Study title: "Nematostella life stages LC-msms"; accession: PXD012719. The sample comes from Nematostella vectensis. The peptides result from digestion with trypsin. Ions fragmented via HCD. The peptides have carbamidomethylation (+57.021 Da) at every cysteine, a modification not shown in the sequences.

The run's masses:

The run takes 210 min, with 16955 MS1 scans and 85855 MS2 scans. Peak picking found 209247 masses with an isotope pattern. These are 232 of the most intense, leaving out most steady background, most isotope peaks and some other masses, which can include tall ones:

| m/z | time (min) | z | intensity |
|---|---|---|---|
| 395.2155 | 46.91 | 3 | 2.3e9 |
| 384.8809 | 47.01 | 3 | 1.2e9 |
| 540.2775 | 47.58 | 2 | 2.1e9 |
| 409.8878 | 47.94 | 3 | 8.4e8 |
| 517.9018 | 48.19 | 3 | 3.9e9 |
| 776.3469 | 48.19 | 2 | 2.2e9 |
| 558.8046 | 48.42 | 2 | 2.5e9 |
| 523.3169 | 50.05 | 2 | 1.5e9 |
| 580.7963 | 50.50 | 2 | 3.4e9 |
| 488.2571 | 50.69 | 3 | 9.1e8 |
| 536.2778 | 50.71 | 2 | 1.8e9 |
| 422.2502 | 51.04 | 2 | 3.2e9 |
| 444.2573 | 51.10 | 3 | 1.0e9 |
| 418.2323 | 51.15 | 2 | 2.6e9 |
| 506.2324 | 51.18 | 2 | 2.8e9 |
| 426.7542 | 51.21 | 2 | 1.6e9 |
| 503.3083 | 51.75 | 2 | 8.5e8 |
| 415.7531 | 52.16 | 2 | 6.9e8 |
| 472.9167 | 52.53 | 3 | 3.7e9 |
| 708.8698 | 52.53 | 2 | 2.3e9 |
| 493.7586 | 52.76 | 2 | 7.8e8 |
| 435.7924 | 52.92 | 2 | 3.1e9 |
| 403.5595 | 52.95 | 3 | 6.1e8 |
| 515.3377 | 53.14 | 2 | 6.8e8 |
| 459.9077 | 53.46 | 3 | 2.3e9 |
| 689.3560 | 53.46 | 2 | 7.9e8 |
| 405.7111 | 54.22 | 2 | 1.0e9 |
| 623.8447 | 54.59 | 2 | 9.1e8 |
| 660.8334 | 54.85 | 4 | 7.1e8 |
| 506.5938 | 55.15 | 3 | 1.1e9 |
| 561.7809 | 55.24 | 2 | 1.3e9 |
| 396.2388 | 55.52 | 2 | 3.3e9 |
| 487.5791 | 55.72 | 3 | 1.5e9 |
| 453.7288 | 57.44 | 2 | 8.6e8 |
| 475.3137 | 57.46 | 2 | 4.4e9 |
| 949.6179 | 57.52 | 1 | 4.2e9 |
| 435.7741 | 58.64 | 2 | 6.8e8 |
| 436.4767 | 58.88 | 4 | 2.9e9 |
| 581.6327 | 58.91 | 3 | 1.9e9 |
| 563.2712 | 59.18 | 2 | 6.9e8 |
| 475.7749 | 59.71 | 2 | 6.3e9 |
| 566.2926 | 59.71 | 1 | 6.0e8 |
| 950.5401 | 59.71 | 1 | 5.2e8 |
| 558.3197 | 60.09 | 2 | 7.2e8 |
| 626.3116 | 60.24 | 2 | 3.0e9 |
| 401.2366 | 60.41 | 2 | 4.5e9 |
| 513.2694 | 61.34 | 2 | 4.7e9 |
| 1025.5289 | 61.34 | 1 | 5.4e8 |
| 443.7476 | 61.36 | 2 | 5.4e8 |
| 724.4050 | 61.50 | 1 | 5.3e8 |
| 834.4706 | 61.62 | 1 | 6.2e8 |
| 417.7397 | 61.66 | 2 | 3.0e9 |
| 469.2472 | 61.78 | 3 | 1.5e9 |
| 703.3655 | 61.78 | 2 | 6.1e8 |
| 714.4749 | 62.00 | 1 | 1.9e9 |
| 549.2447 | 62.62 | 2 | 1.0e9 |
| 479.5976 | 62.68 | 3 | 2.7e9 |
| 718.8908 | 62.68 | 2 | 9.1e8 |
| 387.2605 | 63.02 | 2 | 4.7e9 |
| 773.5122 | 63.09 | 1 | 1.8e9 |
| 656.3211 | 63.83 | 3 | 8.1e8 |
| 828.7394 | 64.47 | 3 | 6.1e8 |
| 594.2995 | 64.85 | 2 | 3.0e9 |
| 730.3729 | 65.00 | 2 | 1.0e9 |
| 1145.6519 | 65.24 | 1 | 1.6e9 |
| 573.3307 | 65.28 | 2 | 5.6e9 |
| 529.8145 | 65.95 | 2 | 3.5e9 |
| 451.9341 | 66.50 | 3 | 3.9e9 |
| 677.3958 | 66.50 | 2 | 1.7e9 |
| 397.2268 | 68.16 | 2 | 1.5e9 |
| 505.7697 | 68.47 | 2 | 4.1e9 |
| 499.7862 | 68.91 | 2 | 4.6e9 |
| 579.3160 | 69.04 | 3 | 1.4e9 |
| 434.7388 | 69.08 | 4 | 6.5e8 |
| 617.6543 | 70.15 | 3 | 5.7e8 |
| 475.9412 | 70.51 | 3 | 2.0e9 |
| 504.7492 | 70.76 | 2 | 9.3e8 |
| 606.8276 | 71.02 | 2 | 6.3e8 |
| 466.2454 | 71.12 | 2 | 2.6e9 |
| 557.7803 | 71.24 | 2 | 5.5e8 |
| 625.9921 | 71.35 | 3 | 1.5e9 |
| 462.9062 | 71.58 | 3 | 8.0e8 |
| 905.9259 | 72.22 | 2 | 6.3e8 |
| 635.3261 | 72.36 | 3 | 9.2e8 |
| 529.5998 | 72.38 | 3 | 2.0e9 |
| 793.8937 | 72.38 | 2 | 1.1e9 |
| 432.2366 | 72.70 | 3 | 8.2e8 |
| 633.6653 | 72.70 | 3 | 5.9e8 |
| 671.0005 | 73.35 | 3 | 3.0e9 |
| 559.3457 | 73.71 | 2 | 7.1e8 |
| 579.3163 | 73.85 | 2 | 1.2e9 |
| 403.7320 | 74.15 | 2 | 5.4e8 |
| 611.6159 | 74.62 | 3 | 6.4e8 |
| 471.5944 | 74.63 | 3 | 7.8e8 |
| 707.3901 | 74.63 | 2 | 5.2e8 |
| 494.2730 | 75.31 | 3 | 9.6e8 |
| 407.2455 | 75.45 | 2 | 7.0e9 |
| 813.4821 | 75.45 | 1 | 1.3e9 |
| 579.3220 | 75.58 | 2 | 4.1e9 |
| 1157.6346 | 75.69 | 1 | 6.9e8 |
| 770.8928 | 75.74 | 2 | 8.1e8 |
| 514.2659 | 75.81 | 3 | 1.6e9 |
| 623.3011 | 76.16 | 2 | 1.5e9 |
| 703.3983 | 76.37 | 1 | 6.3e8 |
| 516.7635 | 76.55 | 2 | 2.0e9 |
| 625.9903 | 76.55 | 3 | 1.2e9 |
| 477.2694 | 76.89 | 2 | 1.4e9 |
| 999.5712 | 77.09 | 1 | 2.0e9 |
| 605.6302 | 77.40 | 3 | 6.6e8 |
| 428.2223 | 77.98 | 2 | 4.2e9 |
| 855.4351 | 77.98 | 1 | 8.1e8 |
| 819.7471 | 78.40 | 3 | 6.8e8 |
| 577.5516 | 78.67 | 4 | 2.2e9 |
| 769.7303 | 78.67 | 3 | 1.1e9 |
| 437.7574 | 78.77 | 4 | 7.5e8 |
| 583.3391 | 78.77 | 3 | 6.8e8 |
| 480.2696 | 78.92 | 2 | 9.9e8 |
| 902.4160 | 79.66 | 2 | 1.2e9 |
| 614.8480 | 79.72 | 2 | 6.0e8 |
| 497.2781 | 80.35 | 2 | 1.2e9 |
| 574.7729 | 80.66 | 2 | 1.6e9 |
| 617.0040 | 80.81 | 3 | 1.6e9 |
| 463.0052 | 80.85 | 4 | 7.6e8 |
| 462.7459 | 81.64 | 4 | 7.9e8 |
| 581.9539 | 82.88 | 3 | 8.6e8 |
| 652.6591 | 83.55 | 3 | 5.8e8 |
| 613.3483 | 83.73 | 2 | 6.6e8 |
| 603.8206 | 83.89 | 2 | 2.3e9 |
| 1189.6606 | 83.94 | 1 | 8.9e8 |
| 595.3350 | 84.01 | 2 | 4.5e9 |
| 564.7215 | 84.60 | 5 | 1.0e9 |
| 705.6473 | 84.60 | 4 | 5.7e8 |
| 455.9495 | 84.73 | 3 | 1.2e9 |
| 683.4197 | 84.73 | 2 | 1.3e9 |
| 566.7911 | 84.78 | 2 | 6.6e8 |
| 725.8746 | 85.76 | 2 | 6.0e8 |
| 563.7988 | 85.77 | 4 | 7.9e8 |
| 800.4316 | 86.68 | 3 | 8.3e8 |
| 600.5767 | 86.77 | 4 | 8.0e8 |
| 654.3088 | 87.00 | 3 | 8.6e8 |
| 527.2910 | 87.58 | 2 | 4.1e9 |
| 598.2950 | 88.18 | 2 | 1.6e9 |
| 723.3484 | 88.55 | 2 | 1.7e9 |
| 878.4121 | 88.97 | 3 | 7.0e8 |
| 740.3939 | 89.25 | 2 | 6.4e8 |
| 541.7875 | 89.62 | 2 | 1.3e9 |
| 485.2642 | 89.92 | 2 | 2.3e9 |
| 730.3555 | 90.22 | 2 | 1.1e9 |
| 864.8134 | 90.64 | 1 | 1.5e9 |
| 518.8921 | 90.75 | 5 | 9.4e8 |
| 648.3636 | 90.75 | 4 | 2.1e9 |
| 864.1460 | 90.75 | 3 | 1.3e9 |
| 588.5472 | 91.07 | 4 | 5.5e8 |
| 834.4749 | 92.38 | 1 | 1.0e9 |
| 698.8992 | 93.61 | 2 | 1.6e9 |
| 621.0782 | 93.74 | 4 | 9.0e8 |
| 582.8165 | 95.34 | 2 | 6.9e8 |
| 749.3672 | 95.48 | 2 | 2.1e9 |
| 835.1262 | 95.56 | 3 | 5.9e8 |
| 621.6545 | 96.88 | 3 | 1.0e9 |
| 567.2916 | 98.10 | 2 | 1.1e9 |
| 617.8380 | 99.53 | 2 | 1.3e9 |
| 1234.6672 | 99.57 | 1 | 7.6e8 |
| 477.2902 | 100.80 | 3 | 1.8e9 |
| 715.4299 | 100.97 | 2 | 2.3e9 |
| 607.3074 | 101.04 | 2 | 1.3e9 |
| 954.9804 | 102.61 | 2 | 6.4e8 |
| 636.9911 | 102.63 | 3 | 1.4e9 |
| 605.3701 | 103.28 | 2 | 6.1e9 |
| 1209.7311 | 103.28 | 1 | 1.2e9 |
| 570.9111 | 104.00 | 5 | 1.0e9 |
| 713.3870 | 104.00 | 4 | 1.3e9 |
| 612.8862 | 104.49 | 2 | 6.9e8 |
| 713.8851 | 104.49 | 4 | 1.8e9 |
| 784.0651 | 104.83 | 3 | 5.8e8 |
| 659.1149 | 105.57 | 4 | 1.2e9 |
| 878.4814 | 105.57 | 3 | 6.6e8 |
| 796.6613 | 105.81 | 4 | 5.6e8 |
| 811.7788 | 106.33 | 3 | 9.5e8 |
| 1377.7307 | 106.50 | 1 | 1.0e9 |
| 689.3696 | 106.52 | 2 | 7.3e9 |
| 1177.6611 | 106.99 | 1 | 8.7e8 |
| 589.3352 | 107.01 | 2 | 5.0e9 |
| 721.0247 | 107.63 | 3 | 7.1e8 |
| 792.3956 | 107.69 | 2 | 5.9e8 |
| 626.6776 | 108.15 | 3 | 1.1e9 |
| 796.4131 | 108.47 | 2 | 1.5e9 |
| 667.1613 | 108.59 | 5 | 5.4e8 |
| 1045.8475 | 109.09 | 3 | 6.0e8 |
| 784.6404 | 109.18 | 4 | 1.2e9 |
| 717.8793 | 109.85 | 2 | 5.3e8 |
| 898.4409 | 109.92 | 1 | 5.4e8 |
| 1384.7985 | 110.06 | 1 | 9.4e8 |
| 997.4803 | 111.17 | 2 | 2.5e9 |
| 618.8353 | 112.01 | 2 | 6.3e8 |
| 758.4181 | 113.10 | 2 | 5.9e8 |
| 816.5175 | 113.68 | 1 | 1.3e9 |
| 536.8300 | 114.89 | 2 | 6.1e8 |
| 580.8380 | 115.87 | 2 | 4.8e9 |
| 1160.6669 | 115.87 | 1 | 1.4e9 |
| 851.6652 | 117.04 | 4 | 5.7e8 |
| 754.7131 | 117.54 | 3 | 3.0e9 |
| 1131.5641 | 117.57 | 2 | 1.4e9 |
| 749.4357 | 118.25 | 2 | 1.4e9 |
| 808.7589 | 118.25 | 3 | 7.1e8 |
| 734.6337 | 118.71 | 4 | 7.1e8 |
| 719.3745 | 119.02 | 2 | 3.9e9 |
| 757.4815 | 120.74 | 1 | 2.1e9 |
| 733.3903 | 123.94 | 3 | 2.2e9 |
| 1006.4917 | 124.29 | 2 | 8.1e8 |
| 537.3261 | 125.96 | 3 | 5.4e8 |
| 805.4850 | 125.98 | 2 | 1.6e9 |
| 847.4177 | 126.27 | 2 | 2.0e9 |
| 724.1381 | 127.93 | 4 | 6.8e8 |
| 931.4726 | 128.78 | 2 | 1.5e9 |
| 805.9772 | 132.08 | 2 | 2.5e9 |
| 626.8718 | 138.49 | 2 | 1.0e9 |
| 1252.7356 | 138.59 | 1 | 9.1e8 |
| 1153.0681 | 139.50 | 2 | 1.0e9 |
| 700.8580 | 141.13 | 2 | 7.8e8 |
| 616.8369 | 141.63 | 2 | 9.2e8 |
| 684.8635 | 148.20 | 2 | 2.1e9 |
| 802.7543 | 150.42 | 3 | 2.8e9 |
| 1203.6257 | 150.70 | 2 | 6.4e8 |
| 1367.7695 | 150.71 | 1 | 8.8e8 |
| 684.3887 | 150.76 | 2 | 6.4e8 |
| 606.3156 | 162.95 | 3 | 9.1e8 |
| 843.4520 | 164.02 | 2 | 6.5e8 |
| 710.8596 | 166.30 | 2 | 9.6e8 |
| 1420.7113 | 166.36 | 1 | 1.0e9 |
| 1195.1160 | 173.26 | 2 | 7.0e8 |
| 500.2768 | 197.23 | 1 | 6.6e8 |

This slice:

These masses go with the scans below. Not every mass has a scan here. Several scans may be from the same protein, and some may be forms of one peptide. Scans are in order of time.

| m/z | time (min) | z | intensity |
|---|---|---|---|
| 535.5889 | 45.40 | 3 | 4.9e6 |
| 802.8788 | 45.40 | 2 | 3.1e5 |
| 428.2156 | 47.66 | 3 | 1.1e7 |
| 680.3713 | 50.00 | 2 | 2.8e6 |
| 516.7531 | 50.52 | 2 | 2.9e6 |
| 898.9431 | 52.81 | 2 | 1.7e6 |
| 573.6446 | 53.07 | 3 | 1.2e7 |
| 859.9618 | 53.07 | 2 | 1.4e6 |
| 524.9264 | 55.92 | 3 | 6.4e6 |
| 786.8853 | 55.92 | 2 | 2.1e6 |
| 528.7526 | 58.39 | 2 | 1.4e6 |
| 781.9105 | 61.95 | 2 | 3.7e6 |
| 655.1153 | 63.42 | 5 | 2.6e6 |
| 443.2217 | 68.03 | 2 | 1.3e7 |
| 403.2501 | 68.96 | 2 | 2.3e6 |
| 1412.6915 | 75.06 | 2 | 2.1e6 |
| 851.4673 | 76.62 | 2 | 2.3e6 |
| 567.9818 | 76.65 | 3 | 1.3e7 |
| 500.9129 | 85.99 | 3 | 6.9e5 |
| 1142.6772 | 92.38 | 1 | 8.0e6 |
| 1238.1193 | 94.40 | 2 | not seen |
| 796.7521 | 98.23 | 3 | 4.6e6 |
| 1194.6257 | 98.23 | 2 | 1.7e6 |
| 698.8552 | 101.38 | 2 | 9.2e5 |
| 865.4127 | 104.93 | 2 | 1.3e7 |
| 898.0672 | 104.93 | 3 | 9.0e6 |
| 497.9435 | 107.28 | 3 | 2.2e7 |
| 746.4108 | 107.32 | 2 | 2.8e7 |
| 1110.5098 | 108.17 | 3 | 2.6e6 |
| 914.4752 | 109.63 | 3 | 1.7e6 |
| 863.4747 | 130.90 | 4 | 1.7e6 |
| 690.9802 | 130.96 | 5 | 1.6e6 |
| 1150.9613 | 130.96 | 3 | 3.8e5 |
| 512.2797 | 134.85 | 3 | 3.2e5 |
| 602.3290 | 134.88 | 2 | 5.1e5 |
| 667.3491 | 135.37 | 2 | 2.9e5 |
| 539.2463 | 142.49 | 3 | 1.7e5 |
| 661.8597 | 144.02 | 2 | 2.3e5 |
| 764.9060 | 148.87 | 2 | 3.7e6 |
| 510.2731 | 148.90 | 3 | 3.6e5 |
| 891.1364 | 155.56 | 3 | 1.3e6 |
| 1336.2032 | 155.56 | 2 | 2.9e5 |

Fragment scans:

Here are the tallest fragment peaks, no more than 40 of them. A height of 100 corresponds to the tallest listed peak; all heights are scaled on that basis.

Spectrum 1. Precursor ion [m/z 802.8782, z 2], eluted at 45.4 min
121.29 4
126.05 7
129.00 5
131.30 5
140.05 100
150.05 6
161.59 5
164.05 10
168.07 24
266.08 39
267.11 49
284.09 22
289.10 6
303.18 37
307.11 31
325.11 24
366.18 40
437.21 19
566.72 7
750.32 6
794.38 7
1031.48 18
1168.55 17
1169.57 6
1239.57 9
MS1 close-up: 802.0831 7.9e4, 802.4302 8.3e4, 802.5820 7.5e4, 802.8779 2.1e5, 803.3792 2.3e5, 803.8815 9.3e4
Best hit: [Acetyl]-SHVAHGNNQSLDQR - good, 90%
Fragment annotation: 267.11: b(2)+ | 303.18: y(2)+ | 366.18: b(3)+ | 437.21: b(4)+ | 1031.48: y(9)+ | 1168.55: y(10)+

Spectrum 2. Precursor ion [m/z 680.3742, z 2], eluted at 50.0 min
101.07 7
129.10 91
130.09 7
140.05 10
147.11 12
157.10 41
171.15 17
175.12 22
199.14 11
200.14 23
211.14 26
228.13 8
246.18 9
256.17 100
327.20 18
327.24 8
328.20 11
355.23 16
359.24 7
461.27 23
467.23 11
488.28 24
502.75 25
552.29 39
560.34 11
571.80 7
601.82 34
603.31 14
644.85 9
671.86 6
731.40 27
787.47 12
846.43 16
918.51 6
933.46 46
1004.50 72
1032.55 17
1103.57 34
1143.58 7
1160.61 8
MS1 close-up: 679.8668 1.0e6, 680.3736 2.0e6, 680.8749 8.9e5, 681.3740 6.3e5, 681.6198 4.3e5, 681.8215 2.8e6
Best hit: AKQNMNIVSQVK - firm, 99%
Fragment annotation: 101.07: imm Q | 129.10: y(1)-H2O+ | 130.09: y(1)-NH3+ | 147.11: y(1)+ | 200.14: b(2)+ | 246.18: y(2)+ | 328.20: b(3)+ | 461.27: y(4)+ | 560.34: y(5)+ | 571.80: y(10)-H2O++ | 644.85: y(11)++ | 671.86: parent-NH3++ | 787.47: y(7)+ | 918.51: y(8)+ | 1032.55: y(9)+ | 1143.58: y(10)-NH3+ | 1160.61: y(10)+
Probable co-eluting peptide: GVVVASDKDEAIR, charge 2, m/z 679.87; its peaks: 157.10: b(2)+ | 175.12: y(1)+ | 256.17: b(3)+ | 355.23: b(4)+ | 359.24: y(3)+ | 488.28: y(4)+ | 603.31: y(5)+ | 731.40: y(6)+ | 846.43: y(7)+ | 933.46: y(8)+ | 1004.50: y(9)+ | 1103.57: y(10)+

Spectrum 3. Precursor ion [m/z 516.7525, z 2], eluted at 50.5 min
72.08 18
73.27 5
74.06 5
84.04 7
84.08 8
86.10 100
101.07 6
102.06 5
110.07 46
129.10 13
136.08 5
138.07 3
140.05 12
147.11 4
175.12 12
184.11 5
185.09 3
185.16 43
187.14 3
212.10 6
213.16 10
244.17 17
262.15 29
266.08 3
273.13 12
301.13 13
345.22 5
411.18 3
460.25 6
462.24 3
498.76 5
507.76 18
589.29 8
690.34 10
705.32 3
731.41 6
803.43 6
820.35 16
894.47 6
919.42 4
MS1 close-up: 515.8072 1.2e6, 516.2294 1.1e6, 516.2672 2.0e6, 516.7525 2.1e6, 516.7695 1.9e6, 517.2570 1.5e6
Best hit: IVDQDSMPK - good, 90%
Fragment annotation: 72.08: imm V | 84.04: imm Q-NH3 | 84.08: imm K-NH3 | 86.10: imm L/I | 101.07: imm Q | 129.10: y(1)-H2O+ | 147.11: y(1)+ | 185.16: a(2)+ | 213.16: b(2)+ | 244.17: y(2)+ | 462.24: y(4)+ | 705.32: y(6)+ | 820.35: y(7)+ | 919.42: y(8)+

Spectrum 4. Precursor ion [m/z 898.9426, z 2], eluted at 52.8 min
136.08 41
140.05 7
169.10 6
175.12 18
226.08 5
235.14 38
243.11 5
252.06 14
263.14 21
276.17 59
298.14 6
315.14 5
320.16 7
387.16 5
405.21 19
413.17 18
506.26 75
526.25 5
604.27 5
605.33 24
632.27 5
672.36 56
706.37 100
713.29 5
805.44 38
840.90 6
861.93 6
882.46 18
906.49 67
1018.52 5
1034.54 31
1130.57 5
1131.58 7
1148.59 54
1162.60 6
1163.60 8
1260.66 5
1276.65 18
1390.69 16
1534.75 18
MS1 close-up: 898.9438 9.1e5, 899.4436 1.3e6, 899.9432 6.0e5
Best hit: VYGSNQNQTVTVTETR - firm, 99%
Fragment annotation: 136.08: imm Y | 175.12: y(1)+ | 235.14: a(2)+ | 243.11: int(NQ) | 263.14: b(2)+ | 276.17: y(2)+ | 320.16: b(3)+ | 387.16: int(GSNQ) | 405.21: y(3)+ | 506.26: y(4)+ | 605.33: y(5)+ | 632.27: b(6)-NH3+ | 706.37: y(6)+ | 805.44: y(7)+ | 840.90: y(15)-NH3++ | 906.49: y(8)+ | 1130.57: y(10)-H2O+ | 1131.58: y(10)-H2O+ isotope | 1148.59: y(10)+ | 1276.65: y(11)+ | 1390.69: y(12)+ | 1534.75: y(14)+

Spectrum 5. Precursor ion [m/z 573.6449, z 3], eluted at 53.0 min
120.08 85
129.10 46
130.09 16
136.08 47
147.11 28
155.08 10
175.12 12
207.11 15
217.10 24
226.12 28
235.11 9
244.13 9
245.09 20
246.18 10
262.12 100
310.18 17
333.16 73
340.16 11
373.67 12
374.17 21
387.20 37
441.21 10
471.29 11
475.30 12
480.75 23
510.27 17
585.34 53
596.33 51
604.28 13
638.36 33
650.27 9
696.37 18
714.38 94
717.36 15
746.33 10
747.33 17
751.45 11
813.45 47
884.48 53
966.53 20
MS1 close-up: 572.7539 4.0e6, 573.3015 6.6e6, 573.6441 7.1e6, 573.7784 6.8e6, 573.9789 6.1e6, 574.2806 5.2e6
Best hit: QAITNPQNTLYATKR - good, 90%
Fragment annotation: 136.08: imm Y | 175.12: y(1)+ | 475.30: y(4)+ | 510.27: b(5)-H2O+ | 596.33: y(10)++ | 638.36: y(5)+ | 751.45: y(6)+ | 966.53: y(8)+

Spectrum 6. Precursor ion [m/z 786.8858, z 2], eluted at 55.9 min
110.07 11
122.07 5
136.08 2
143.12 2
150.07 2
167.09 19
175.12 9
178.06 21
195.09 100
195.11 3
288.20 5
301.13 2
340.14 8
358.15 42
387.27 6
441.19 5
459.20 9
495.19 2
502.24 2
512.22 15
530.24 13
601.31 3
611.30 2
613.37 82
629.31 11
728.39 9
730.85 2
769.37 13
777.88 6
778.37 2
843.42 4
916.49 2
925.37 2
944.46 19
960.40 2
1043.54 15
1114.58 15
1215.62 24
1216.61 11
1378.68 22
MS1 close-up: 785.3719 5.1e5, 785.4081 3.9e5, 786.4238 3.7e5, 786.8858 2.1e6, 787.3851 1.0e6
Best hit: GHYTAVTDDPEVIR - firm, 99%
Fragment annotation: 110.07: imm H | 136.08: imm Y | 167.09: a(2)+ | 175.12: y(1)+ | 195.09: b(2)+ | 288.20: y(2)+ | 301.13: int(HY) | 340.14: b(3)-H2O+ | 358.15: b(3)+ | 387.27: y(3)+ | 441.19: b(4)-H2O+ | 459.20: b(4)+ | 502.24: a(5)+ | 512.22: b(5)-H2O+ | 530.24: b(5)+ | 601.31: a(6)+ | 611.30: b(6)-H2O+ | 613.37: y(5)+ | 629.31: b(6)+ | 728.39: y(6)+ | 777.88: parent-H2O++ | 778.37: parent-NH3++ | 843.42: y(7)+ | 944.46: y(8)+ | 960.40: b(9)+ | 1043.54: y(9)+ | 1114.58: y(10)+ | 1215.62: y(11)+ | 1378.68: y(12)+

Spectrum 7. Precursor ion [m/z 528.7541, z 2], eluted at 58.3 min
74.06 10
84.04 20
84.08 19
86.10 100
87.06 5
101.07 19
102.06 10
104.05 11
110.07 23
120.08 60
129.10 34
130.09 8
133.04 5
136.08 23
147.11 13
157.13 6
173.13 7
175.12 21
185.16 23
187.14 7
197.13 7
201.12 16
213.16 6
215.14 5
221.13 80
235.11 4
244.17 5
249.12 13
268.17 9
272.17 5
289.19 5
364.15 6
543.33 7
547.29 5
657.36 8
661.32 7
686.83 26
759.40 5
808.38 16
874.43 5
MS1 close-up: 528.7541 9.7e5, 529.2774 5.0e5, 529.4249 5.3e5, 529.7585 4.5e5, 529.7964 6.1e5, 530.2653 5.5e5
Best hit: TFFNEEAAK - firm, 99%
Fragment annotation: 74.06: a(1)+ | 84.04: imm E-H2O | 84.08: imm K-NH3 | 87.06: imm N | 102.06: imm E | 120.08: imm F | 129.10: y(1)-H2O+ | 130.09: y(1)-NH3+ | 147.11: y(1)+ | 201.12: y(2)-NH3+ | 221.13: a(2)+ | 249.12: b(2)+ | 289.19: y(3)+ | 661.32: y(6)+ | 808.38: y(7)+

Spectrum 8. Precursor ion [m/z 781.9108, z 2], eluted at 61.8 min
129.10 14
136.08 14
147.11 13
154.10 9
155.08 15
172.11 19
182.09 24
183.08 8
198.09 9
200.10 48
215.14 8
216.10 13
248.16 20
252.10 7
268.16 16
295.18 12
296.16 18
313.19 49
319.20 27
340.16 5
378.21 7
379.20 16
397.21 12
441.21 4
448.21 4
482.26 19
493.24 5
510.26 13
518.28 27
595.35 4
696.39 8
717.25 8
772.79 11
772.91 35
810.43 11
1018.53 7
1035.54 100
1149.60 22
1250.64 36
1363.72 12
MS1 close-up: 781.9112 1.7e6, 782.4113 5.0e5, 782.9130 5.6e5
Relative to scan 5, the neutral mass is about 156.11 Da lighter. Shifted by that mass, divided by the ion's charge: that scan's y(4)+ to 319.20 (y(3)+ here), y(5)+ to 482.26 (y(4)+ here), y(6)+ to 595.35 (y(5)+ here), y(8)+ to 810.43 (y(7)+ here), y(10)++ to 518.28 (y(9)++ here).
Best hit: QAITNPQNTLYATK - firm, 99%
Fragment annotation: 129.10: y(1)-H2O+ | 136.08: imm Y | 147.11: y(1)+ | 172.11: a(2)+ | 182.09: b(2)-H2O+ | 183.08: b(2)-NH3+ | 198.09: int(TN-H2O) | 200.10: b(2)+ | 215.14: int(IT) | 216.10: int(TN) | 248.16: y(2)+ | 295.18: b(3)-H2O+ | 296.16: b(3)-NH3+ | 313.19: b(3)+ | 319.20: y(3)+ | 340.16: int(NPQ) | 397.21: b(4)-NH3+ | 441.21: int(TNPQ) | 482.26: y(4)+ | 510.26: b(5)-H2O+ | 518.28: y(9)++ | 595.35: y(5)+ | 696.39: y(6)+ | 772.91: parent-H2O++ | 810.43: y(7)+ | 1035.54: y(9)+ | 1149.60: y(10)+ | 1250.64: y(11)+ | 1363.72: y(12)+

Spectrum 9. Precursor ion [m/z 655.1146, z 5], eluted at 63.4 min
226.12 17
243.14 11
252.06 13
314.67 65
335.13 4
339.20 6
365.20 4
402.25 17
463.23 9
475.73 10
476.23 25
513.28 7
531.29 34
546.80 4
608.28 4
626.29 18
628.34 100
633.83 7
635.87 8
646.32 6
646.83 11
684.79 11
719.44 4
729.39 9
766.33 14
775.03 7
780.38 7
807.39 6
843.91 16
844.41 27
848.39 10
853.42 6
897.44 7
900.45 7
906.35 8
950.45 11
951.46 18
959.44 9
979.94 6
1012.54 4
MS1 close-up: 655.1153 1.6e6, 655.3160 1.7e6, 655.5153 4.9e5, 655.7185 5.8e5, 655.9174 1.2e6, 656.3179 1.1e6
Best hit: GYNKYPYCNAHYPTTKPTTVADTPENLR - good, 90%
Fragment annotation: 243.14: int(NK) | 314.67: y(5)++ | 335.13: b(3)+ | 365.20: y(6)++ | 402.25: y(3)+ | 463.23: b(4)+ | 513.28: y(4)-H2O+ | 531.29: y(4)+ | 608.28: b(5)-H2O+ | 626.29: b(5)+ | 628.34: y(5)+ | 684.79: b(11)++ | 729.39: y(6)+ | 766.33: b(12)++ | 844.41: y(7)+ | 848.39: b(22)+++ | 897.44: y(8)-H2O+ | 979.94: b(16)++

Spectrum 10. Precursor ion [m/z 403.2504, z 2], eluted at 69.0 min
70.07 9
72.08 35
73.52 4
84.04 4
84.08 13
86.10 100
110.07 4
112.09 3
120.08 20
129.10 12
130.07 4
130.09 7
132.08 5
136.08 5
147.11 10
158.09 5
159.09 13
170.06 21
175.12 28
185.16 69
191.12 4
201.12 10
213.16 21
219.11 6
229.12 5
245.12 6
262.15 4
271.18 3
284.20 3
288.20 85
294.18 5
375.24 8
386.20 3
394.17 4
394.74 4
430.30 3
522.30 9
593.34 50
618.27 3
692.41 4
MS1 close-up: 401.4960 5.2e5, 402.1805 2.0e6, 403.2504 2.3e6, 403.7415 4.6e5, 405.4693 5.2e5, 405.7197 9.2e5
Best hit: LVAFISR - firm, 99%
Fragment annotation: 72.08: imm V | 86.10: imm L/I | 112.09: imm R-NH3 | 120.08: imm F | 158.09: y(1)-NH3+ | 175.12: y(1)+ | 185.16: a(2)+ | 191.12: int(AF-CO) | 201.12: int(IS) | 213.16: b(2)+ | 219.11: int(AF) | 245.12: y(2)-NH3+ | 262.15: y(2)+ | 284.20: b(3)+ | 375.24: y(3)+ | 394.74: parent-NH3++ | 522.30: y(4)+ | 593.34: y(5)+ | 692.41: y(6)+

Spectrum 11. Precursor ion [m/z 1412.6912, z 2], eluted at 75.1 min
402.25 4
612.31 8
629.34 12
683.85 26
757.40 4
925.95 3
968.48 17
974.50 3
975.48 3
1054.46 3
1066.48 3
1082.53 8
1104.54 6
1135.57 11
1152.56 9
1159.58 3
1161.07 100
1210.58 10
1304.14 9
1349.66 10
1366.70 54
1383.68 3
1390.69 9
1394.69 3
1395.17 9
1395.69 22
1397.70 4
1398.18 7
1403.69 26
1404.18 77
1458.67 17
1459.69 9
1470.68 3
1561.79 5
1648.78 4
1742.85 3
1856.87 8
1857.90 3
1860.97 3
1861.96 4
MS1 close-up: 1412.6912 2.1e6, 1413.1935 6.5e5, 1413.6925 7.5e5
Best hit: FAGLDLNSGVGQSPDAGRNPNQPTQQR - good, 90%
Fragment annotation: 612.31: y(5)-NH3+ | 629.34: y(5)+ | 757.40: y(6)+ | 925.95: y(17)++ | 968.48: y(8)+ | 974.50: b(10)+ | 975.48: y(18)++ | 1082.53: y(9)+ | 1104.54: y(21)++ | 1152.56: y(22)-NH3++ | 1159.58: b(12)+ | 1161.07: y(22)++ | 1349.66: y(12)-NH3+ | 1366.70: y(12)+ | 1403.69: parent-H2O++ | 1404.18: parent-NH3++ | 1458.67: b(15)+ | 1648.78: y(15)-NH3+ | 1742.85: b(18)+ | 1856.87: b(19)+

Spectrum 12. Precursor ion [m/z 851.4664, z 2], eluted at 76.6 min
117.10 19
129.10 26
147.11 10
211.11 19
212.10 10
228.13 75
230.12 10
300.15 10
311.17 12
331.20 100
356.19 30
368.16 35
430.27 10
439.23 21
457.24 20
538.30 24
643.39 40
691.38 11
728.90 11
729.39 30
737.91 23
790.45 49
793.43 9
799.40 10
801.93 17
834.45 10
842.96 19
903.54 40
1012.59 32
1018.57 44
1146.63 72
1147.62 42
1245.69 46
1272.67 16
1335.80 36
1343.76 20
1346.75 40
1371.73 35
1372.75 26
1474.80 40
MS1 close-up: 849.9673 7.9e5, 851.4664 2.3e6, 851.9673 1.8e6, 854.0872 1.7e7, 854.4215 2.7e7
Best hit: VQQTVQDIFGRVPSK - firm, 99%
Fragment annotation: 129.10: y(1)-H2O+ | 147.11: y(1)+ | 211.11: b(2)-NH3+ | 212.10: int(QT-H2O) | 228.13: b(2)+ | 230.12: int(QT) | 331.20: y(3)+ | 356.19: b(3)+ | 430.27: y(4)+ | 439.23: b(4)-H2O+ | 457.24: b(4)+ | 538.30: b(5)-H2O+ | 643.39: y(6)+ | 728.90: y(13)-H2O++ | 729.39: y(13)-NH3++ | 737.91: y(13)++ | 790.45: y(7)+ | 793.43: y(14)-NH3++ | 799.40: b(7)+ | 801.93: y(14)++ | 842.96: parent-NH3++ | 903.54: y(8)+ | 1018.57: y(9)+ | 1146.63: y(10)+ | 1245.69: y(11)+ | 1272.67: b(11)+ | 1346.75: y(12)+ | 1371.73: b(12)+ | 1474.80: y(13)+

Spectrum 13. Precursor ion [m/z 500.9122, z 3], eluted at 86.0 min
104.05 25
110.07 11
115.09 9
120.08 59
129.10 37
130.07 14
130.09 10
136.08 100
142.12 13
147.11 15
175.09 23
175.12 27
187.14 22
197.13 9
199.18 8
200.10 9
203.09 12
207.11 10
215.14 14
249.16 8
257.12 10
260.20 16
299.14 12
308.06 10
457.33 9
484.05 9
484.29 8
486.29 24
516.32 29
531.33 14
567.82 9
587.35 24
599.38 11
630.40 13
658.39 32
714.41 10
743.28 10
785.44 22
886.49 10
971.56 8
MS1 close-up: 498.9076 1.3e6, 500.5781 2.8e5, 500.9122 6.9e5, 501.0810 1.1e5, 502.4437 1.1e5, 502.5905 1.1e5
Best hit: FMDADYVAAGAQIK as its M+1 isotope - good, 90%
Fragment annotation: 104.05: imm M | 120.08: imm F | 129.10: y(1)-H2O+ | 130.09: y(1)-NH3+ | 136.08: imm Y | 147.11: y(1)+ | 200.10: int(AQ) | 257.12: int(GAQ) | 260.20: y(2)+ | 516.32: y(5)+ | 587.35: y(6)+ | 658.39: y(7)+ | 743.28: b(6)+

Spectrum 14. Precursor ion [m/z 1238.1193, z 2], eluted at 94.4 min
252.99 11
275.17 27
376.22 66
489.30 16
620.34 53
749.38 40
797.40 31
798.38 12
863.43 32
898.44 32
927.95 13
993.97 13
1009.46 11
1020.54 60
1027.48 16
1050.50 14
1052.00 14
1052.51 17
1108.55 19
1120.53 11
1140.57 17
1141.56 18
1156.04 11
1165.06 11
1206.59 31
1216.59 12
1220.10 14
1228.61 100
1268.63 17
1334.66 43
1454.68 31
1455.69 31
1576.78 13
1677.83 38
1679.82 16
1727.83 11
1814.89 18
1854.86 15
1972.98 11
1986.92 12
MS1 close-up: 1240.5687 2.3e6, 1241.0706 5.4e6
Best hit: MKIEGTHTEIQADSAIEMLTGAK as its M+1 isotope - firm, 99%
Fragment annotation: 275.17: y(3)+ | 376.22: y(4)+ | 489.30: y(5)+ | 620.34: y(6)+ | 749.38: y(7)+ | 797.40: b(7)+ | 798.38: b(15)-NH3++ | 863.43: b(16)++ | 898.44: b(8)+ | 927.95: b(17)++ | 1009.46: b(9)-H2O+ | 1020.54: y(10)+ | 1027.48: b(9)+ | 1120.53: b(21)-NH3++ | 1140.57: b(10)+ | 1156.04: b(22)-NH3++ | 1206.59: y(12)+ | 1228.61: parent-H2O++ | 1268.63: b(11)+ | 1334.66: y(13)+ | 1454.68: b(13)+ | 1455.69: b(13)+ isotope | 1576.78: y(15)+ | 1677.83: y(16)+ | 1814.89: y(17)+ | 1854.86: b(17)+ | 1972.98: y(19)+

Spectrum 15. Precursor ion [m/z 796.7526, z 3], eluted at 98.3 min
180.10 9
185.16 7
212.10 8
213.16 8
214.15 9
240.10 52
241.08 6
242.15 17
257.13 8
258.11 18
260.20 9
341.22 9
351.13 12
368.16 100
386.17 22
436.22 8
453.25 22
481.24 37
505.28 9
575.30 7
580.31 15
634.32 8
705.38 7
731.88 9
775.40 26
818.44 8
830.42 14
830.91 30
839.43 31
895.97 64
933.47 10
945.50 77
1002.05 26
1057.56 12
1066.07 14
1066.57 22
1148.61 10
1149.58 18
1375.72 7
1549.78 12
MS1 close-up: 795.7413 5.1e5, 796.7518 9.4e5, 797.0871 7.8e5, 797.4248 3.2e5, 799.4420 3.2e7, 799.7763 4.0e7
Best hit: EQQIVIQSSGGLSKDAIENMIK - firm, 99%
Fragment annotation: 185.16: int(IV-CO) | 213.16: int(IV) | 214.15: int(QI-CO) | 240.10: b(2)-H2O+ | 241.08: b(2)-NH3+ | 242.15: int(QI) | 257.13: int(QQ) | 258.11: b(2)+ | 260.20: y(2)+ | 341.22: int(QIV) | 368.16: b(3)-H2O+ | 386.17: b(3)+ | 481.24: b(4)-H2O+ | 505.28: y(4)+ | 580.31: b(5)-H2O+ | 634.32: y(5)+ | 731.88: y(14)++ | 775.40: y(15)++ | 818.44: y(7)+ | 830.42: y(16)-H2O++ | 830.91: y(16)-NH3++ | 839.43: y(16)++ | 895.97: y(17)++ | 933.47: y(8)+ | 945.50: y(18)++ | 1002.05: y(19)++ | 1057.56: y(20)-NH3++ | 1066.07: y(20)++ | 1066.57: y(20)++ isotope | 1148.61: y(10)+ | 1375.72: y(13)+ | 1549.78: y(15)+

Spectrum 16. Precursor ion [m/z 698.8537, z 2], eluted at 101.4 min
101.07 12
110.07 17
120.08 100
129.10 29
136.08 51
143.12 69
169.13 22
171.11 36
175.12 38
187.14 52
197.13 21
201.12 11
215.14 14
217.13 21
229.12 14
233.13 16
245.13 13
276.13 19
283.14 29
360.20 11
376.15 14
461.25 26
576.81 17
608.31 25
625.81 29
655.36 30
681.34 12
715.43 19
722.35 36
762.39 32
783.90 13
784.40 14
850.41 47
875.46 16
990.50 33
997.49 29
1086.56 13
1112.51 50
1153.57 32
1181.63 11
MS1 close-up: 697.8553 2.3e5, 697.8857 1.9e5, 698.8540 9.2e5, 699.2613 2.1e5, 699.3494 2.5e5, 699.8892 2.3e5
Best hit: GIIDFQNFTNAR as its M+1 isotope - firm, 99%
Fragment annotation: 101.07: imm Q | 120.08: imm F | 143.12: a(2)+ | 171.11: b(2)+ | 175.12: y(1)+ | 201.12: int(ID-CO) | 229.12: int(ID) | 276.13: int(FQ) | 360.20: y(3)+ | 461.25: y(4)+ | 608.31: y(5)+ | 722.35: y(6)+ | 850.41: y(7)+ | 997.49: y(8)+ | 1112.51: y(9)+

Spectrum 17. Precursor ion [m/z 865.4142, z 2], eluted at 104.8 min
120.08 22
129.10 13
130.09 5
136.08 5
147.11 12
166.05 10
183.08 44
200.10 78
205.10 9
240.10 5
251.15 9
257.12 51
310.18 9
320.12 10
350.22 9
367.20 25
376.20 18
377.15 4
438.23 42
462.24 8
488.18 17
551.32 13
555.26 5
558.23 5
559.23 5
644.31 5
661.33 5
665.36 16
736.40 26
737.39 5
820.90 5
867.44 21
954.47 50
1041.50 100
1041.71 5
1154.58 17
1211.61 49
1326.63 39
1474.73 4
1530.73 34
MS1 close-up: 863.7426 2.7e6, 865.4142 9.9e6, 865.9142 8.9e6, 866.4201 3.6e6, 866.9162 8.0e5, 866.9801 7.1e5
Best hit: AQGFDGLSSMANIAGYK - firm, 99%
Fragment annotation: 120.08: imm F | 129.10: y(1)-H2O+ | 130.09: y(1)-NH3+ | 136.08: imm Y | 147.11: y(1)+ | 183.08: b(2)-NH3+ | 200.10: b(2)+ | 205.10: int(GF) | 240.10: b(3)-NH3+ | 257.12: b(3)+ | 310.18: y(2)+ | 320.12: int(GFD) | 367.20: y(3)+ | 377.15: int(GFDG) | 438.23: y(4)+ | 551.32: y(5)+ | 558.23: b(6)-H2O+ | 665.36: y(6)+ | 736.40: y(7)+ | 867.44: y(8)+ | 954.47: y(9)+ | 1041.50: y(10)+ | 1154.58: y(11)+ | 1211.61: y(12)+ | 1326.63: y(13)+ | 1530.73: y(15)+

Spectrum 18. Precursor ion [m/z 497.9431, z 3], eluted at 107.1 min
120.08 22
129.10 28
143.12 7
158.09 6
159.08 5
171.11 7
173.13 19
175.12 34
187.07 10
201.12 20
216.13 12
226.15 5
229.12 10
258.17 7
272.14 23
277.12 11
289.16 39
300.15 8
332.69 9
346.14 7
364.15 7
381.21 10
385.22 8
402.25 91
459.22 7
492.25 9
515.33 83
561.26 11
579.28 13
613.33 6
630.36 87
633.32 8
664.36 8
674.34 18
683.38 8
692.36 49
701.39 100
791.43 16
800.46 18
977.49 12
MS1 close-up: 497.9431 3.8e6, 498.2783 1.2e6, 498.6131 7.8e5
Best hit: SKFESLVADLINR - firm, 98%
Fragment annotation: 120.08: imm F | 143.12: int(VA-CO) | 158.09: y(1)-NH3+ | 159.08: int(AD-CO) | 171.11: int(VA) | 173.13: int(SL-CO) | 175.12: y(1)+ | 187.07: int(AD) | 201.12: int(SL) | 216.13: b(2)+ | 229.12: int(DL) | 258.17: y(4)++ | 272.14: y(2)-NH3+ | 277.12: int(FE) | 289.16: y(2)+ | 300.15: int(ADL) | 346.14: int(FES-H2O) | 364.15: int(FES) | 385.22: y(3)-NH3+ | 402.25: y(3)+ | 492.25: b(4)+ | 515.33: y(4)+ | 561.26: b(5)-H2O+ | 579.28: b(5)+ | 613.33: y(5)-NH3+ | 630.36: y(5)+ | 664.36: a(6)+ | 683.38: y(6)-H2O+ | 692.36: b(6)+ | 701.39: y(6)+ | 791.43: b(7)+ | 800.46: y(7)+ | 977.49: b(9)+

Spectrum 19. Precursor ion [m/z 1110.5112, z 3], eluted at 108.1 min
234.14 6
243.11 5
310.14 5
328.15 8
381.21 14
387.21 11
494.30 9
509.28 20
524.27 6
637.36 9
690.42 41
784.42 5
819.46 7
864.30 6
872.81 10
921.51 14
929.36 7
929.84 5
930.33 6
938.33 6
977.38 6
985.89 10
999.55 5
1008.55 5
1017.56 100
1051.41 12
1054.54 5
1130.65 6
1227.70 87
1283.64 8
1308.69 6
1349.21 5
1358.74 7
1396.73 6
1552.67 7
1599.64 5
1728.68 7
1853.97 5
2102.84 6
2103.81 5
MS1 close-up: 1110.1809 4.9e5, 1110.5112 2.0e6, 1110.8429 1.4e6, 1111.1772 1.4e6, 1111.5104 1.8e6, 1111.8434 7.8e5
Best hit: IICTGMNYADHCYEQNMPIPTEPVIFSK as its M+1 isotope - good, 90%
Fragment annotation: 234.14: y(2)+ | 243.11: int(QN) | 310.14: int(PTE-H2O) | 328.15: int(PTE) | 381.21: y(3)+ | 387.21: b(3)+ | 494.30: y(4)+ | 509.28: y(9)++ | 524.27: int(PTEPV) | 637.36: int(PTEPVI) | 690.42: y(6)+ | 819.46: y(7)+ | 977.38: b(16)-NH3++ | 985.89: b(16)++ | 999.55: y(9)-H2O+ | 1017.56: y(9)+ | 1051.41: b(17)++ | 1130.65: y(10)+ | 1227.70: y(11)+ | 1358.74: y(12)+ | 1599.64: b(13)+ | 1728.68: b(14)+

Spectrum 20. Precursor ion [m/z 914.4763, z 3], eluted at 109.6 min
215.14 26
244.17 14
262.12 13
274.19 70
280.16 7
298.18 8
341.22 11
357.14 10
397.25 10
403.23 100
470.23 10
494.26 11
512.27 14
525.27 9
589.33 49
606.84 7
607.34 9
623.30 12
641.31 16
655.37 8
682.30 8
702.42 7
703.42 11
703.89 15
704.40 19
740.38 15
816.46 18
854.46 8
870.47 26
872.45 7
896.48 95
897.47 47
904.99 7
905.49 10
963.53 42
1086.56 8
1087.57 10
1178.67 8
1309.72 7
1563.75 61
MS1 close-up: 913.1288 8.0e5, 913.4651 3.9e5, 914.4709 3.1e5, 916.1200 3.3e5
Best hit: GSIVVKDGEMMWPPPPIAMPPPAPPK as its M+2 isotope - fair, 75%
Fragment annotation: 244.17: y(2)+ | 341.22: y(3)+ | 589.33: y(6)-NH3+ | 606.84: y(12)++ | 607.34: y(12)++ isotope | 655.37: y(13)++ | 703.42: y(7)+ | 703.89: y(14)++ | 704.40: y(14)++ isotope | 905.49: y(9)+ | 1309.72: y(13)+

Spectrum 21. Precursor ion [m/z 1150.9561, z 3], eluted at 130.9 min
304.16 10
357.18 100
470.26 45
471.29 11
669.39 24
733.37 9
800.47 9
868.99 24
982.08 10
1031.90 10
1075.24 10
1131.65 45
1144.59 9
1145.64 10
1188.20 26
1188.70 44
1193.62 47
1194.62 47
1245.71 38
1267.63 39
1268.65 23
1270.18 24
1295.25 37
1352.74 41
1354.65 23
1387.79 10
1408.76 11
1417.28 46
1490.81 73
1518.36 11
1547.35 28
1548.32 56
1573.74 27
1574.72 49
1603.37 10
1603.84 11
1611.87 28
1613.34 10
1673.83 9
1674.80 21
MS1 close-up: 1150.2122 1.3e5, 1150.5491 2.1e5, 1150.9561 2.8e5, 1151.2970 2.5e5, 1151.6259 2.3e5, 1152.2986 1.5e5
Best hit: NIELFEDVDLGEILLHNVGLAGYKKPTPVQK as its M+1 isotope - good, 90%
Fragment annotation: 357.18: b(3)+ | 470.26: b(4)+ | 471.29: y(4)+ | 669.39: y(6)+ | 800.47: y(15)++ | 868.99: y(16)++ | 982.08: y(18)++ | 1131.65: y(21)++ | 1144.59: b(21)-NH3++ | 1188.20: y(22)++ | 1188.70: y(22)++ isotope | 1245.71: y(23)++ | 1295.25: y(24)++ | 1352.74: y(25)++ | 1408.76: y(26)-NH3++ | 1417.28: y(26)++ | 1490.81: y(27)++ | 1547.35: y(28)++ | 1603.37: y(29)-NH3++ | 1611.87: y(29)++

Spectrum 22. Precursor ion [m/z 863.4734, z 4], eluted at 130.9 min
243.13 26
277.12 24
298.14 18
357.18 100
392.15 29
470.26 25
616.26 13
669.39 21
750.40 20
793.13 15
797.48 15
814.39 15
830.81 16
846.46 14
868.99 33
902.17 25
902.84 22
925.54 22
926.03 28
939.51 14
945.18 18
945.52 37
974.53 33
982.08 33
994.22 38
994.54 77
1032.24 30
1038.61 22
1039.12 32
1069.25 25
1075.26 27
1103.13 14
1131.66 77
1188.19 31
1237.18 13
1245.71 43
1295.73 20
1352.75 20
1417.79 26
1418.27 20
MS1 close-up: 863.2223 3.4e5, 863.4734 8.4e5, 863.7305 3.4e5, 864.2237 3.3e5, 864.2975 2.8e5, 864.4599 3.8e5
Best hit: NIELFEDVDLGEILLHNVGLAGYKKPTPVQK as its M+1 isotope - good, 90%
Fragment annotation: 243.13: int(IE) | 277.12: int(FE) | 357.18: b(3)+ | 392.15: int(FED) | 470.26: b(4)+ | 669.39: y(6)+ | 797.48: y(7)+ | 830.81: y(23)+++ | 868.99: y(16)++ | 902.17: y(25)+++ | 925.54: y(17)++ | 945.18: y(26)+++ | 945.52: y(26)+++ isotope | 982.08: y(18)++ | 994.22: y(27)+++ | 1038.61: y(19)++ | 1039.12: y(19)++ isotope | 1103.13: y(20)++ | 1131.66: y(21)++ | 1188.19: y(22)++ | 1237.18: y(23)-NH3++ | 1245.71: y(23)++ | 1352.75: y(25)++

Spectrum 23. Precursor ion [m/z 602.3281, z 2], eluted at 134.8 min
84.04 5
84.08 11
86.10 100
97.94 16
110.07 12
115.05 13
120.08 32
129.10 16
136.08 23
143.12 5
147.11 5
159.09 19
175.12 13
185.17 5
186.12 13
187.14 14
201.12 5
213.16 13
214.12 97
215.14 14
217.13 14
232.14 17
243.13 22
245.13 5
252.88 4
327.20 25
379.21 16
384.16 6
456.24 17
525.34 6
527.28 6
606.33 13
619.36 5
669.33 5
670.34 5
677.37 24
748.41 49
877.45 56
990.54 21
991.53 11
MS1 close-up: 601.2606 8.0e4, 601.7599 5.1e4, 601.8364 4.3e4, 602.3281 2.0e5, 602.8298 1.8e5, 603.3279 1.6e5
Best hit: [Carbamyl]-AVIEAANLFGR - good, 90%
Fragment annotation: 84.04: imm E-H2O | 86.10: imm L/I | 115.05: b(1)+ | 120.08: imm F | 175.12: y(1)+ | 185.17: int(VI-CO) | 186.12: a(2)+ | 213.16: int(VI) | 214.12: b(2)+ | 215.14: int(IE-CO) | 232.14: y(2)+ | 243.13: int(IE) | 327.20: b(3)+ | 379.21: y(3)+ | 456.24: b(4)+ | 527.28: b(5)+ | 606.33: y(5)+ | 677.37: y(6)+ | 748.41: y(7)+ | 877.45: y(8)+ | 990.54: y(9)+

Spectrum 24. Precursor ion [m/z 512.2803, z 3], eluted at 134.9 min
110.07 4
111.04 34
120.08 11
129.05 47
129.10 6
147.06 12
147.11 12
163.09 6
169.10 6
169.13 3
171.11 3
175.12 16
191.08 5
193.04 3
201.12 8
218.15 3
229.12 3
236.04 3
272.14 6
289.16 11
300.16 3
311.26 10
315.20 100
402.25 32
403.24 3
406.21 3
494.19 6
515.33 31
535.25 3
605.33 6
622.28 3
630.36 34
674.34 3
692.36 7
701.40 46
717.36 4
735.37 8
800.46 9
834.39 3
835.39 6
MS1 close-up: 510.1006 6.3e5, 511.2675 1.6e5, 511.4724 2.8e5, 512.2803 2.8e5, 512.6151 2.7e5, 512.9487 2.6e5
Compared with scan 18, this peptide measures about 43.01 Da heavier. The peaks in common include scan 18's y(1)+, y(2)+, y(3)+, y(4)+, y(5)+, y(6)+ and y(7)+. Shifted by that mass: scan 18's b(4)+ to 535.25, b(5)+ to 622.28, b(6)+ to 735.37.
Best hit: [Carbamyl]-SKFESLVADLINR - fair, 80%
Fragment annotation: 120.08: imm F | 171.11: int(VA) | 175.12: y(1)+ | 201.12: int(SL) | 229.12: int(DL) | 272.14: y(2)-NH3+ | 289.16: y(2)+ | 300.16: int(ADL) | 402.25: y(3)+ | 406.21: b(3)+ | 515.33: y(4)+ | 535.25: b(4)+ | 622.28: b(5)+ | 630.36: y(5)+ | 701.40: y(6)+ | 717.36: b(6)-H2O+ | 735.37: b(6)+ | 800.46: y(7)+

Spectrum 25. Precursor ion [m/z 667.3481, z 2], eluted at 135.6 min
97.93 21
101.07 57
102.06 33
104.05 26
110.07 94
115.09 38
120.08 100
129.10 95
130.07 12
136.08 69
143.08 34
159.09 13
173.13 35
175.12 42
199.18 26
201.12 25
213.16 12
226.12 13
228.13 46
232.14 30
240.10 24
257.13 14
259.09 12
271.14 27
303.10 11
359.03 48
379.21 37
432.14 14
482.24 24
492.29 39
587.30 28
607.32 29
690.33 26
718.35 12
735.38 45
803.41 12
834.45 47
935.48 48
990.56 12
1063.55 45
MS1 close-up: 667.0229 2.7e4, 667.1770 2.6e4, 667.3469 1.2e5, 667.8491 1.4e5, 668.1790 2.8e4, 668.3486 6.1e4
Best hit: [Carbamyl]-VQQTVQDIFGR - good, 90%
Fragment annotation: 101.07: imm Q | 115.09: a(1)+ | 120.08: imm F | 143.08: b(1)+ | 173.13: int(TV-CO) | 175.12: y(1)+ | 201.12: int(TV) | 228.13: int(VQ) | 232.14: y(2)+ | 257.13: int(QQ) | 271.14: b(2)+ | 379.21: y(3)+ | 482.24: b(4)-H2O+ | 492.29: y(4)+ | 587.30: y(10)-H2O++ | 607.32: y(5)+ | 718.35: y(6)-NH3+ | 735.38: y(6)+ | 834.45: y(7)+ | 935.48: y(8)+ | 1063.55: y(9)+

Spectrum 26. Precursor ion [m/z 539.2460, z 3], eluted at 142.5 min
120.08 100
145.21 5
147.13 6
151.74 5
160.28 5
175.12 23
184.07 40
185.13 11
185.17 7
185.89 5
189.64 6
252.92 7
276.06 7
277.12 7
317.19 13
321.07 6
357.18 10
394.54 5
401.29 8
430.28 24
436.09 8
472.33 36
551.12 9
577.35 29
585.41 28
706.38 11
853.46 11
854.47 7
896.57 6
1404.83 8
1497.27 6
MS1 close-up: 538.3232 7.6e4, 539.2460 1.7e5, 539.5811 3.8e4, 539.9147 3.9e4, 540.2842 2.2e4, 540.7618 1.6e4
Best hit: DCCDLVFEFLAAR - firm, 99%
Fragment annotation: 120.08: imm F | 175.12: y(1)+ | 185.13: int(LA) | 276.06: b(2)+ | 277.12: int(FE) | 317.19: y(3)+ | 321.07: int(CC) | 430.28: y(4)+ | 436.09: b(3)+ | 551.12: b(4)+ | 577.35: y(5)+ | 706.38: y(6)+ | 853.46: y(7)+

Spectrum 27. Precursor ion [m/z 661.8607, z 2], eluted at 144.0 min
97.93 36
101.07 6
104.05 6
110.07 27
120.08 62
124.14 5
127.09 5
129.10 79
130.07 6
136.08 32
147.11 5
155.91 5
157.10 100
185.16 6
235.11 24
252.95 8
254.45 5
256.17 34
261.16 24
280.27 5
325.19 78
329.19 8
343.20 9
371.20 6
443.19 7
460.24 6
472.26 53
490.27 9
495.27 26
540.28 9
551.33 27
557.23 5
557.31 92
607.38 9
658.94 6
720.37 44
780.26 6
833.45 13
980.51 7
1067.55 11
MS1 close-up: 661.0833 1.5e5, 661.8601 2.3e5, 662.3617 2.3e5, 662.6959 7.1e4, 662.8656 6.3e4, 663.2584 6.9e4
Best hit: [Carbamyl]-LVSFLYPAQNK - good, 90%
Fragment annotation: 101.07: imm Q | 120.08: imm F | 129.10: a(1)+ | 136.08: imm Y | 147.11: y(1)+ | 157.10: b(1)+ | 235.11: int(SF) | 256.17: b(2)+ | 261.16: y(2)+ | 325.19: b(3)-H2O+ | 343.20: b(3)+ | 472.26: b(4)-H2O+ | 490.27: b(4)+ | 540.28: y(5)-NH3+ | 557.31: y(5)+ | 720.37: y(6)+ | 833.45: y(7)+ | 980.51: y(8)+ | 1067.55: y(9)+

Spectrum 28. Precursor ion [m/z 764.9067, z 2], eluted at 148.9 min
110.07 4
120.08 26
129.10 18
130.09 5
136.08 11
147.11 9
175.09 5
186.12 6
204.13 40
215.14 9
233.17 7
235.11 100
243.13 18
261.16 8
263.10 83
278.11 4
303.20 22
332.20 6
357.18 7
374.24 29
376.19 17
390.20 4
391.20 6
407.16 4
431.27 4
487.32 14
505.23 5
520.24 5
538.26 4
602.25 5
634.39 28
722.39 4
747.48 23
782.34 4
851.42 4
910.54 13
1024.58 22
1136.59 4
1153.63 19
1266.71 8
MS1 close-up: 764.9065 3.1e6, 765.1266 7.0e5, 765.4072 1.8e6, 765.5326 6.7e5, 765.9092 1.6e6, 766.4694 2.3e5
Best hit: DFLENYIFLAVGK - firm, 99%
Fragment annotation: 120.08: imm F | 129.10: y(1)-H2O+ | 130.09: y(1)-NH3+ | 136.08: imm Y | 147.11: y(1)+ | 186.12: y(2)-H2O+ | 204.13: y(2)+ | 215.14: int(LE-CO) | 233.17: int(FL-CO) | 235.11: a(2)+ | 243.13: int(LE) | 261.16: int(FL) | 263.10: b(2)+ | 278.11: int(NY) | 303.20: y(3)+ | 332.20: int(FLA) | 357.18: int(LEN) | 374.24: y(4)+ | 376.19: b(3)+ | 390.20: int(FLE) | 391.20: int(NYI) | 407.16: int(ENY) | 431.27: int(FLAV) | 487.32: y(5)+ | 505.23: b(4)+ | 520.24: int(LENY) | 538.26: int(NYIF) | 602.25: b(5)-NH3+ | 634.39: y(6)+ | 747.48: y(7)+ | 782.34: b(6)+ | 910.54: y(8)+ | 1024.58: y(9)+ | 1136.59: y(10)-NH3+ | 1153.63: y(10)+ | 1266.71: y(11)+

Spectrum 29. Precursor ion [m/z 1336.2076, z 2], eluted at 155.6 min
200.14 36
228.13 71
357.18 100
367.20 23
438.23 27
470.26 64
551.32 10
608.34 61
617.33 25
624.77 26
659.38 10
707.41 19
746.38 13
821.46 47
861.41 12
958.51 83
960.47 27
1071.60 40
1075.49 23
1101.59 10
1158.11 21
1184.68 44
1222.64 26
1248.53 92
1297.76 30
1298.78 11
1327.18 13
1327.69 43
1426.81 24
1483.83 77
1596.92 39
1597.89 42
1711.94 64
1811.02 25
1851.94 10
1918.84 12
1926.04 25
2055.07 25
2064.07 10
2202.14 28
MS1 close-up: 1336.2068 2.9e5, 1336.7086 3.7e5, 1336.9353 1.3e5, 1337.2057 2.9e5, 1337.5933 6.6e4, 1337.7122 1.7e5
Best hit: NIELFEDVDLGEILLHNVGLAGYK - firm, 99%
Fragment annotation: 200.14: a(2)+ | 228.13: b(2)+ | 357.18: b(3)+ | 367.20: y(3)+ | 438.23: y(4)+ | 470.26: b(4)+ | 551.32: y(5)+ | 608.34: y(6)+ | 617.33: b(5)+ | 707.41: y(7)+ | 746.38: b(6)+ | 821.46: y(8)+ | 861.41: b(7)+ | 958.51: y(9)+ | 960.47: b(8)+ | 1071.60: y(10)+ | 1075.49: b(9)+ | 1101.59: y(20)++ | 1158.11: y(21)++ | 1184.68: y(11)+ | 1222.64: y(22)++ | 1297.76: y(12)+ | 1327.18: parent-H2O++ | 1327.69: parent-NH3++ | 1426.81: y(13)+ | 1483.83: y(14)+ | 1596.92: y(15)+ | 1711.94: y(16)+ | 1811.02: y(17)+ | 1926.04: y(18)+ | 2055.07: y(19)+ | 2064.07: b(18)+ | 2202.14: y(20)+

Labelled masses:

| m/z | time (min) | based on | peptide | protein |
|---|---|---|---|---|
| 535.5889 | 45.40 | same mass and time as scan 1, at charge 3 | [Acetyl]-SHVAHGNNQSLDQR | RNA helicase (A7SM49) |
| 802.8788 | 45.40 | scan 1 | [Acetyl]-SHVAHGNNQSLDQR | RNA helicase (A7SM49) |
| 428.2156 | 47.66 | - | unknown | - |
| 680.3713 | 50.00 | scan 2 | AKQNMNIVSQVK | lasp2 |
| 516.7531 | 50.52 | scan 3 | IVDQDSMPK | RNA helicase (A7SM49) |
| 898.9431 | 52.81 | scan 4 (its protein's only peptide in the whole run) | VYGSNQNQTVTVTETR | Copper transport protein (A7SPJ3) (rests on one peptide) |
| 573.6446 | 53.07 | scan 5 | QAITNPQNTLYATKR | Stress-70 protein, mitochondrial (A7RLN7) |
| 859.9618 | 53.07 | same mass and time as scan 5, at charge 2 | QAITNPQNTLYATKR | Stress-70 protein, mitochondrial (A7RLN7) |
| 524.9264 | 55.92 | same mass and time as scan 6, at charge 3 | GHYTAVTDDPEVIR | lasp2 |
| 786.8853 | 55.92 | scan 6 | GHYTAVTDDPEVIR | lasp2 |
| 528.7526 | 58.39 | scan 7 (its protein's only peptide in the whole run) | TFFNEEAAK | Uncharacterized protein (A7SRE2) (rests on one peptide) |
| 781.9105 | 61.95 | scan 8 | QAITNPQNTLYATK | Stress-70 protein, mitochondrial (A7RLN7) |
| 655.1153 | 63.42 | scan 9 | GYNKYPYCNAHYPTTKPTTVADTPENLR | lasp2 |
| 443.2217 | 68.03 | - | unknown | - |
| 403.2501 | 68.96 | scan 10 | LVAFISR | Fumarylacetoacetase-like C-terminal domain-containing protein (A7SGM7) |
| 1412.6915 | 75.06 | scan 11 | FAGLDLNSGVGQSPDAGRNPNQPTQQR | RNA helicase (A7SM49) |
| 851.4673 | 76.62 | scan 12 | VQQTVQDIFGRVPSK | Stress-70 protein, mitochondrial (A7RLN7) |
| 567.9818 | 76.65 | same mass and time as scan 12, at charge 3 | VQQTVQDIFGRVPSK | Stress-70 protein, mitochondrial (A7RLN7) |
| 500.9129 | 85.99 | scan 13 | FMDADYVAAGAQIK as its M+1 isotope | NAD(P) transhydrogenase, mitochondrial (A7SEI9) |
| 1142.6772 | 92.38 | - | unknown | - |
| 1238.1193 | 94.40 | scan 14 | MKIEGTHTEIQADSAIEMLTGAK as its M+1 isotope | NAD(P) transhydrogenase, mitochondrial (A7SEI9) |
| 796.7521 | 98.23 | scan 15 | EQQIVIQSSGGLSKDAIENMIK | Stress-70 protein, mitochondrial (A7RLN7) |
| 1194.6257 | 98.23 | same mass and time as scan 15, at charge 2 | EQQIVIQSSGGLSKDAIENMIK | Stress-70 protein, mitochondrial (A7RLN7) |
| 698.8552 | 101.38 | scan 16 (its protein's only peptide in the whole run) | GIIDFQNFTNAR as its M+1 isotope | Protein kintoun (A7SEW3) (rests on one peptide) |
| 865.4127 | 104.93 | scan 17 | AQGFDGLSSMANIAGYK | NAD(P) transhydrogenase, mitochondrial (A7SEI9) |
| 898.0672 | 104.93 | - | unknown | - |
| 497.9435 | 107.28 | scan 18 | SKFESLVADLINR | Stress-70 protein, mitochondrial (A7RLN7) |
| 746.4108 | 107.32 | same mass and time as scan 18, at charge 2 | SKFESLVADLINR | Stress-70 protein, mitochondrial (A7RLN7) |
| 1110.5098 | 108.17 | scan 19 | IICTGMNYADHCYEQNMPIPTEPVIFSK as its M+1 isotope | Fumarylacetoacetase-like C-terminal domain-containing protein (A7SGM7) |
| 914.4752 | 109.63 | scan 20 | GSIVVKDGEMMWPPPPIAMPPPAPPK as its M+2 isotope (uncertain) | NAD(P) transhydrogenase, mitochondrial (A7SEI9), if the peptide is right |
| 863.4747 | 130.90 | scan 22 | NIELFEDVDLGEILLHNVGLAGYKKPTPVQK as its M+1 isotope | RNA helicase (A7SM49) |
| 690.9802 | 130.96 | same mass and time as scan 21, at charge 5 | NIELFEDVDLGEILLHNVGLAGYKKPTPVQK as its M+1 isotope | RNA helicase (A7SM49) |
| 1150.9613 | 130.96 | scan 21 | NIELFEDVDLGEILLHNVGLAGYKKPTPVQK as its M+1 isotope | RNA helicase (A7SM49) |
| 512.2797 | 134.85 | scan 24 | [Carbamyl]-SKFESLVADLINR (uncertain) | Stress-70 protein, mitochondrial (A7RLN7), if the peptide is right |
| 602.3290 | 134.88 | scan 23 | [Carbamyl]-AVIEAANLFGR | NAD(P) transhydrogenase, mitochondrial (A7SEI9) |
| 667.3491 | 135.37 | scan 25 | [Carbamyl]-VQQTVQDIFGR | Stress-70 protein, mitochondrial (A7RLN7) |
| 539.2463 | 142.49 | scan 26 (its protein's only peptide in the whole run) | DCCDLVFEFLAAR | FAD dependent oxidoreductase domain-containing protein (A7S323) (rests on one peptide) |
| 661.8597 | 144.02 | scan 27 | [Carbamyl]-LVSFLYPAQNK | NAD(P) transhydrogenase, mitochondrial (A7SEI9) |
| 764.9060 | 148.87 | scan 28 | DFLENYIFLAVGK | RNA helicase (A7SM49) |
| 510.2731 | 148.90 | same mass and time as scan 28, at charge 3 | DFLENYIFLAVGK | RNA helicase (A7SM49) |
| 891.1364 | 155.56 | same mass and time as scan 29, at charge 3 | NIELFEDVDLGEILLHNVGLAGYK | RNA helicase (A7SM49) |
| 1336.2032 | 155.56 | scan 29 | NIELFEDVDLGEILLHNVGLAGYK | RNA helicase (A7SM49) |

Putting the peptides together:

- Scans 1, 3, 11, 21, 22, 28 and 29: 6 peptides of RNA helicase (NEMVEDRAFT_v1g235676, A7SM49). These scans cover residues 2-42, 190-220, 372-380 and 403-415 of its 669 residues.
- Scans 2, 6 and 9: 3 peptides of LIM and SH3 domain protein 2 (lasp2, I2G9D1). These scans cover residues 46-73 and 95-120 of its 243 residues.
- Scans 5, 8, 12, 15, 18 and 25: 6 peptides of Stress-70 protein, mitochondrial (NEMVEDRAFT_v1g86017, A7RLN7). These scans cover residues 67-81, 308-320, 354-368 and 501-522 of its 643 residues. Scan 24 may belong here too.
- Scans 10 and 19: 2 peptides of Fumarylacetoacetase-like C-terminal domain-containing protein (NEMVEDRAFT_v1g245160, A7SGM7). These scans cover residues 80-107 and 231-237 of its 299 residues.
- Scans 13, 14, 17, 23 and 27: 5 peptides of NAD(P) transhydrogenase, mitochondrial (NEMVEDRAFT_v1g211039, A7SEI9). These scans cover residues 37-50, 82-92, 117-144 and 821-843 of its 1005 residues. Scan 20 may belong here too.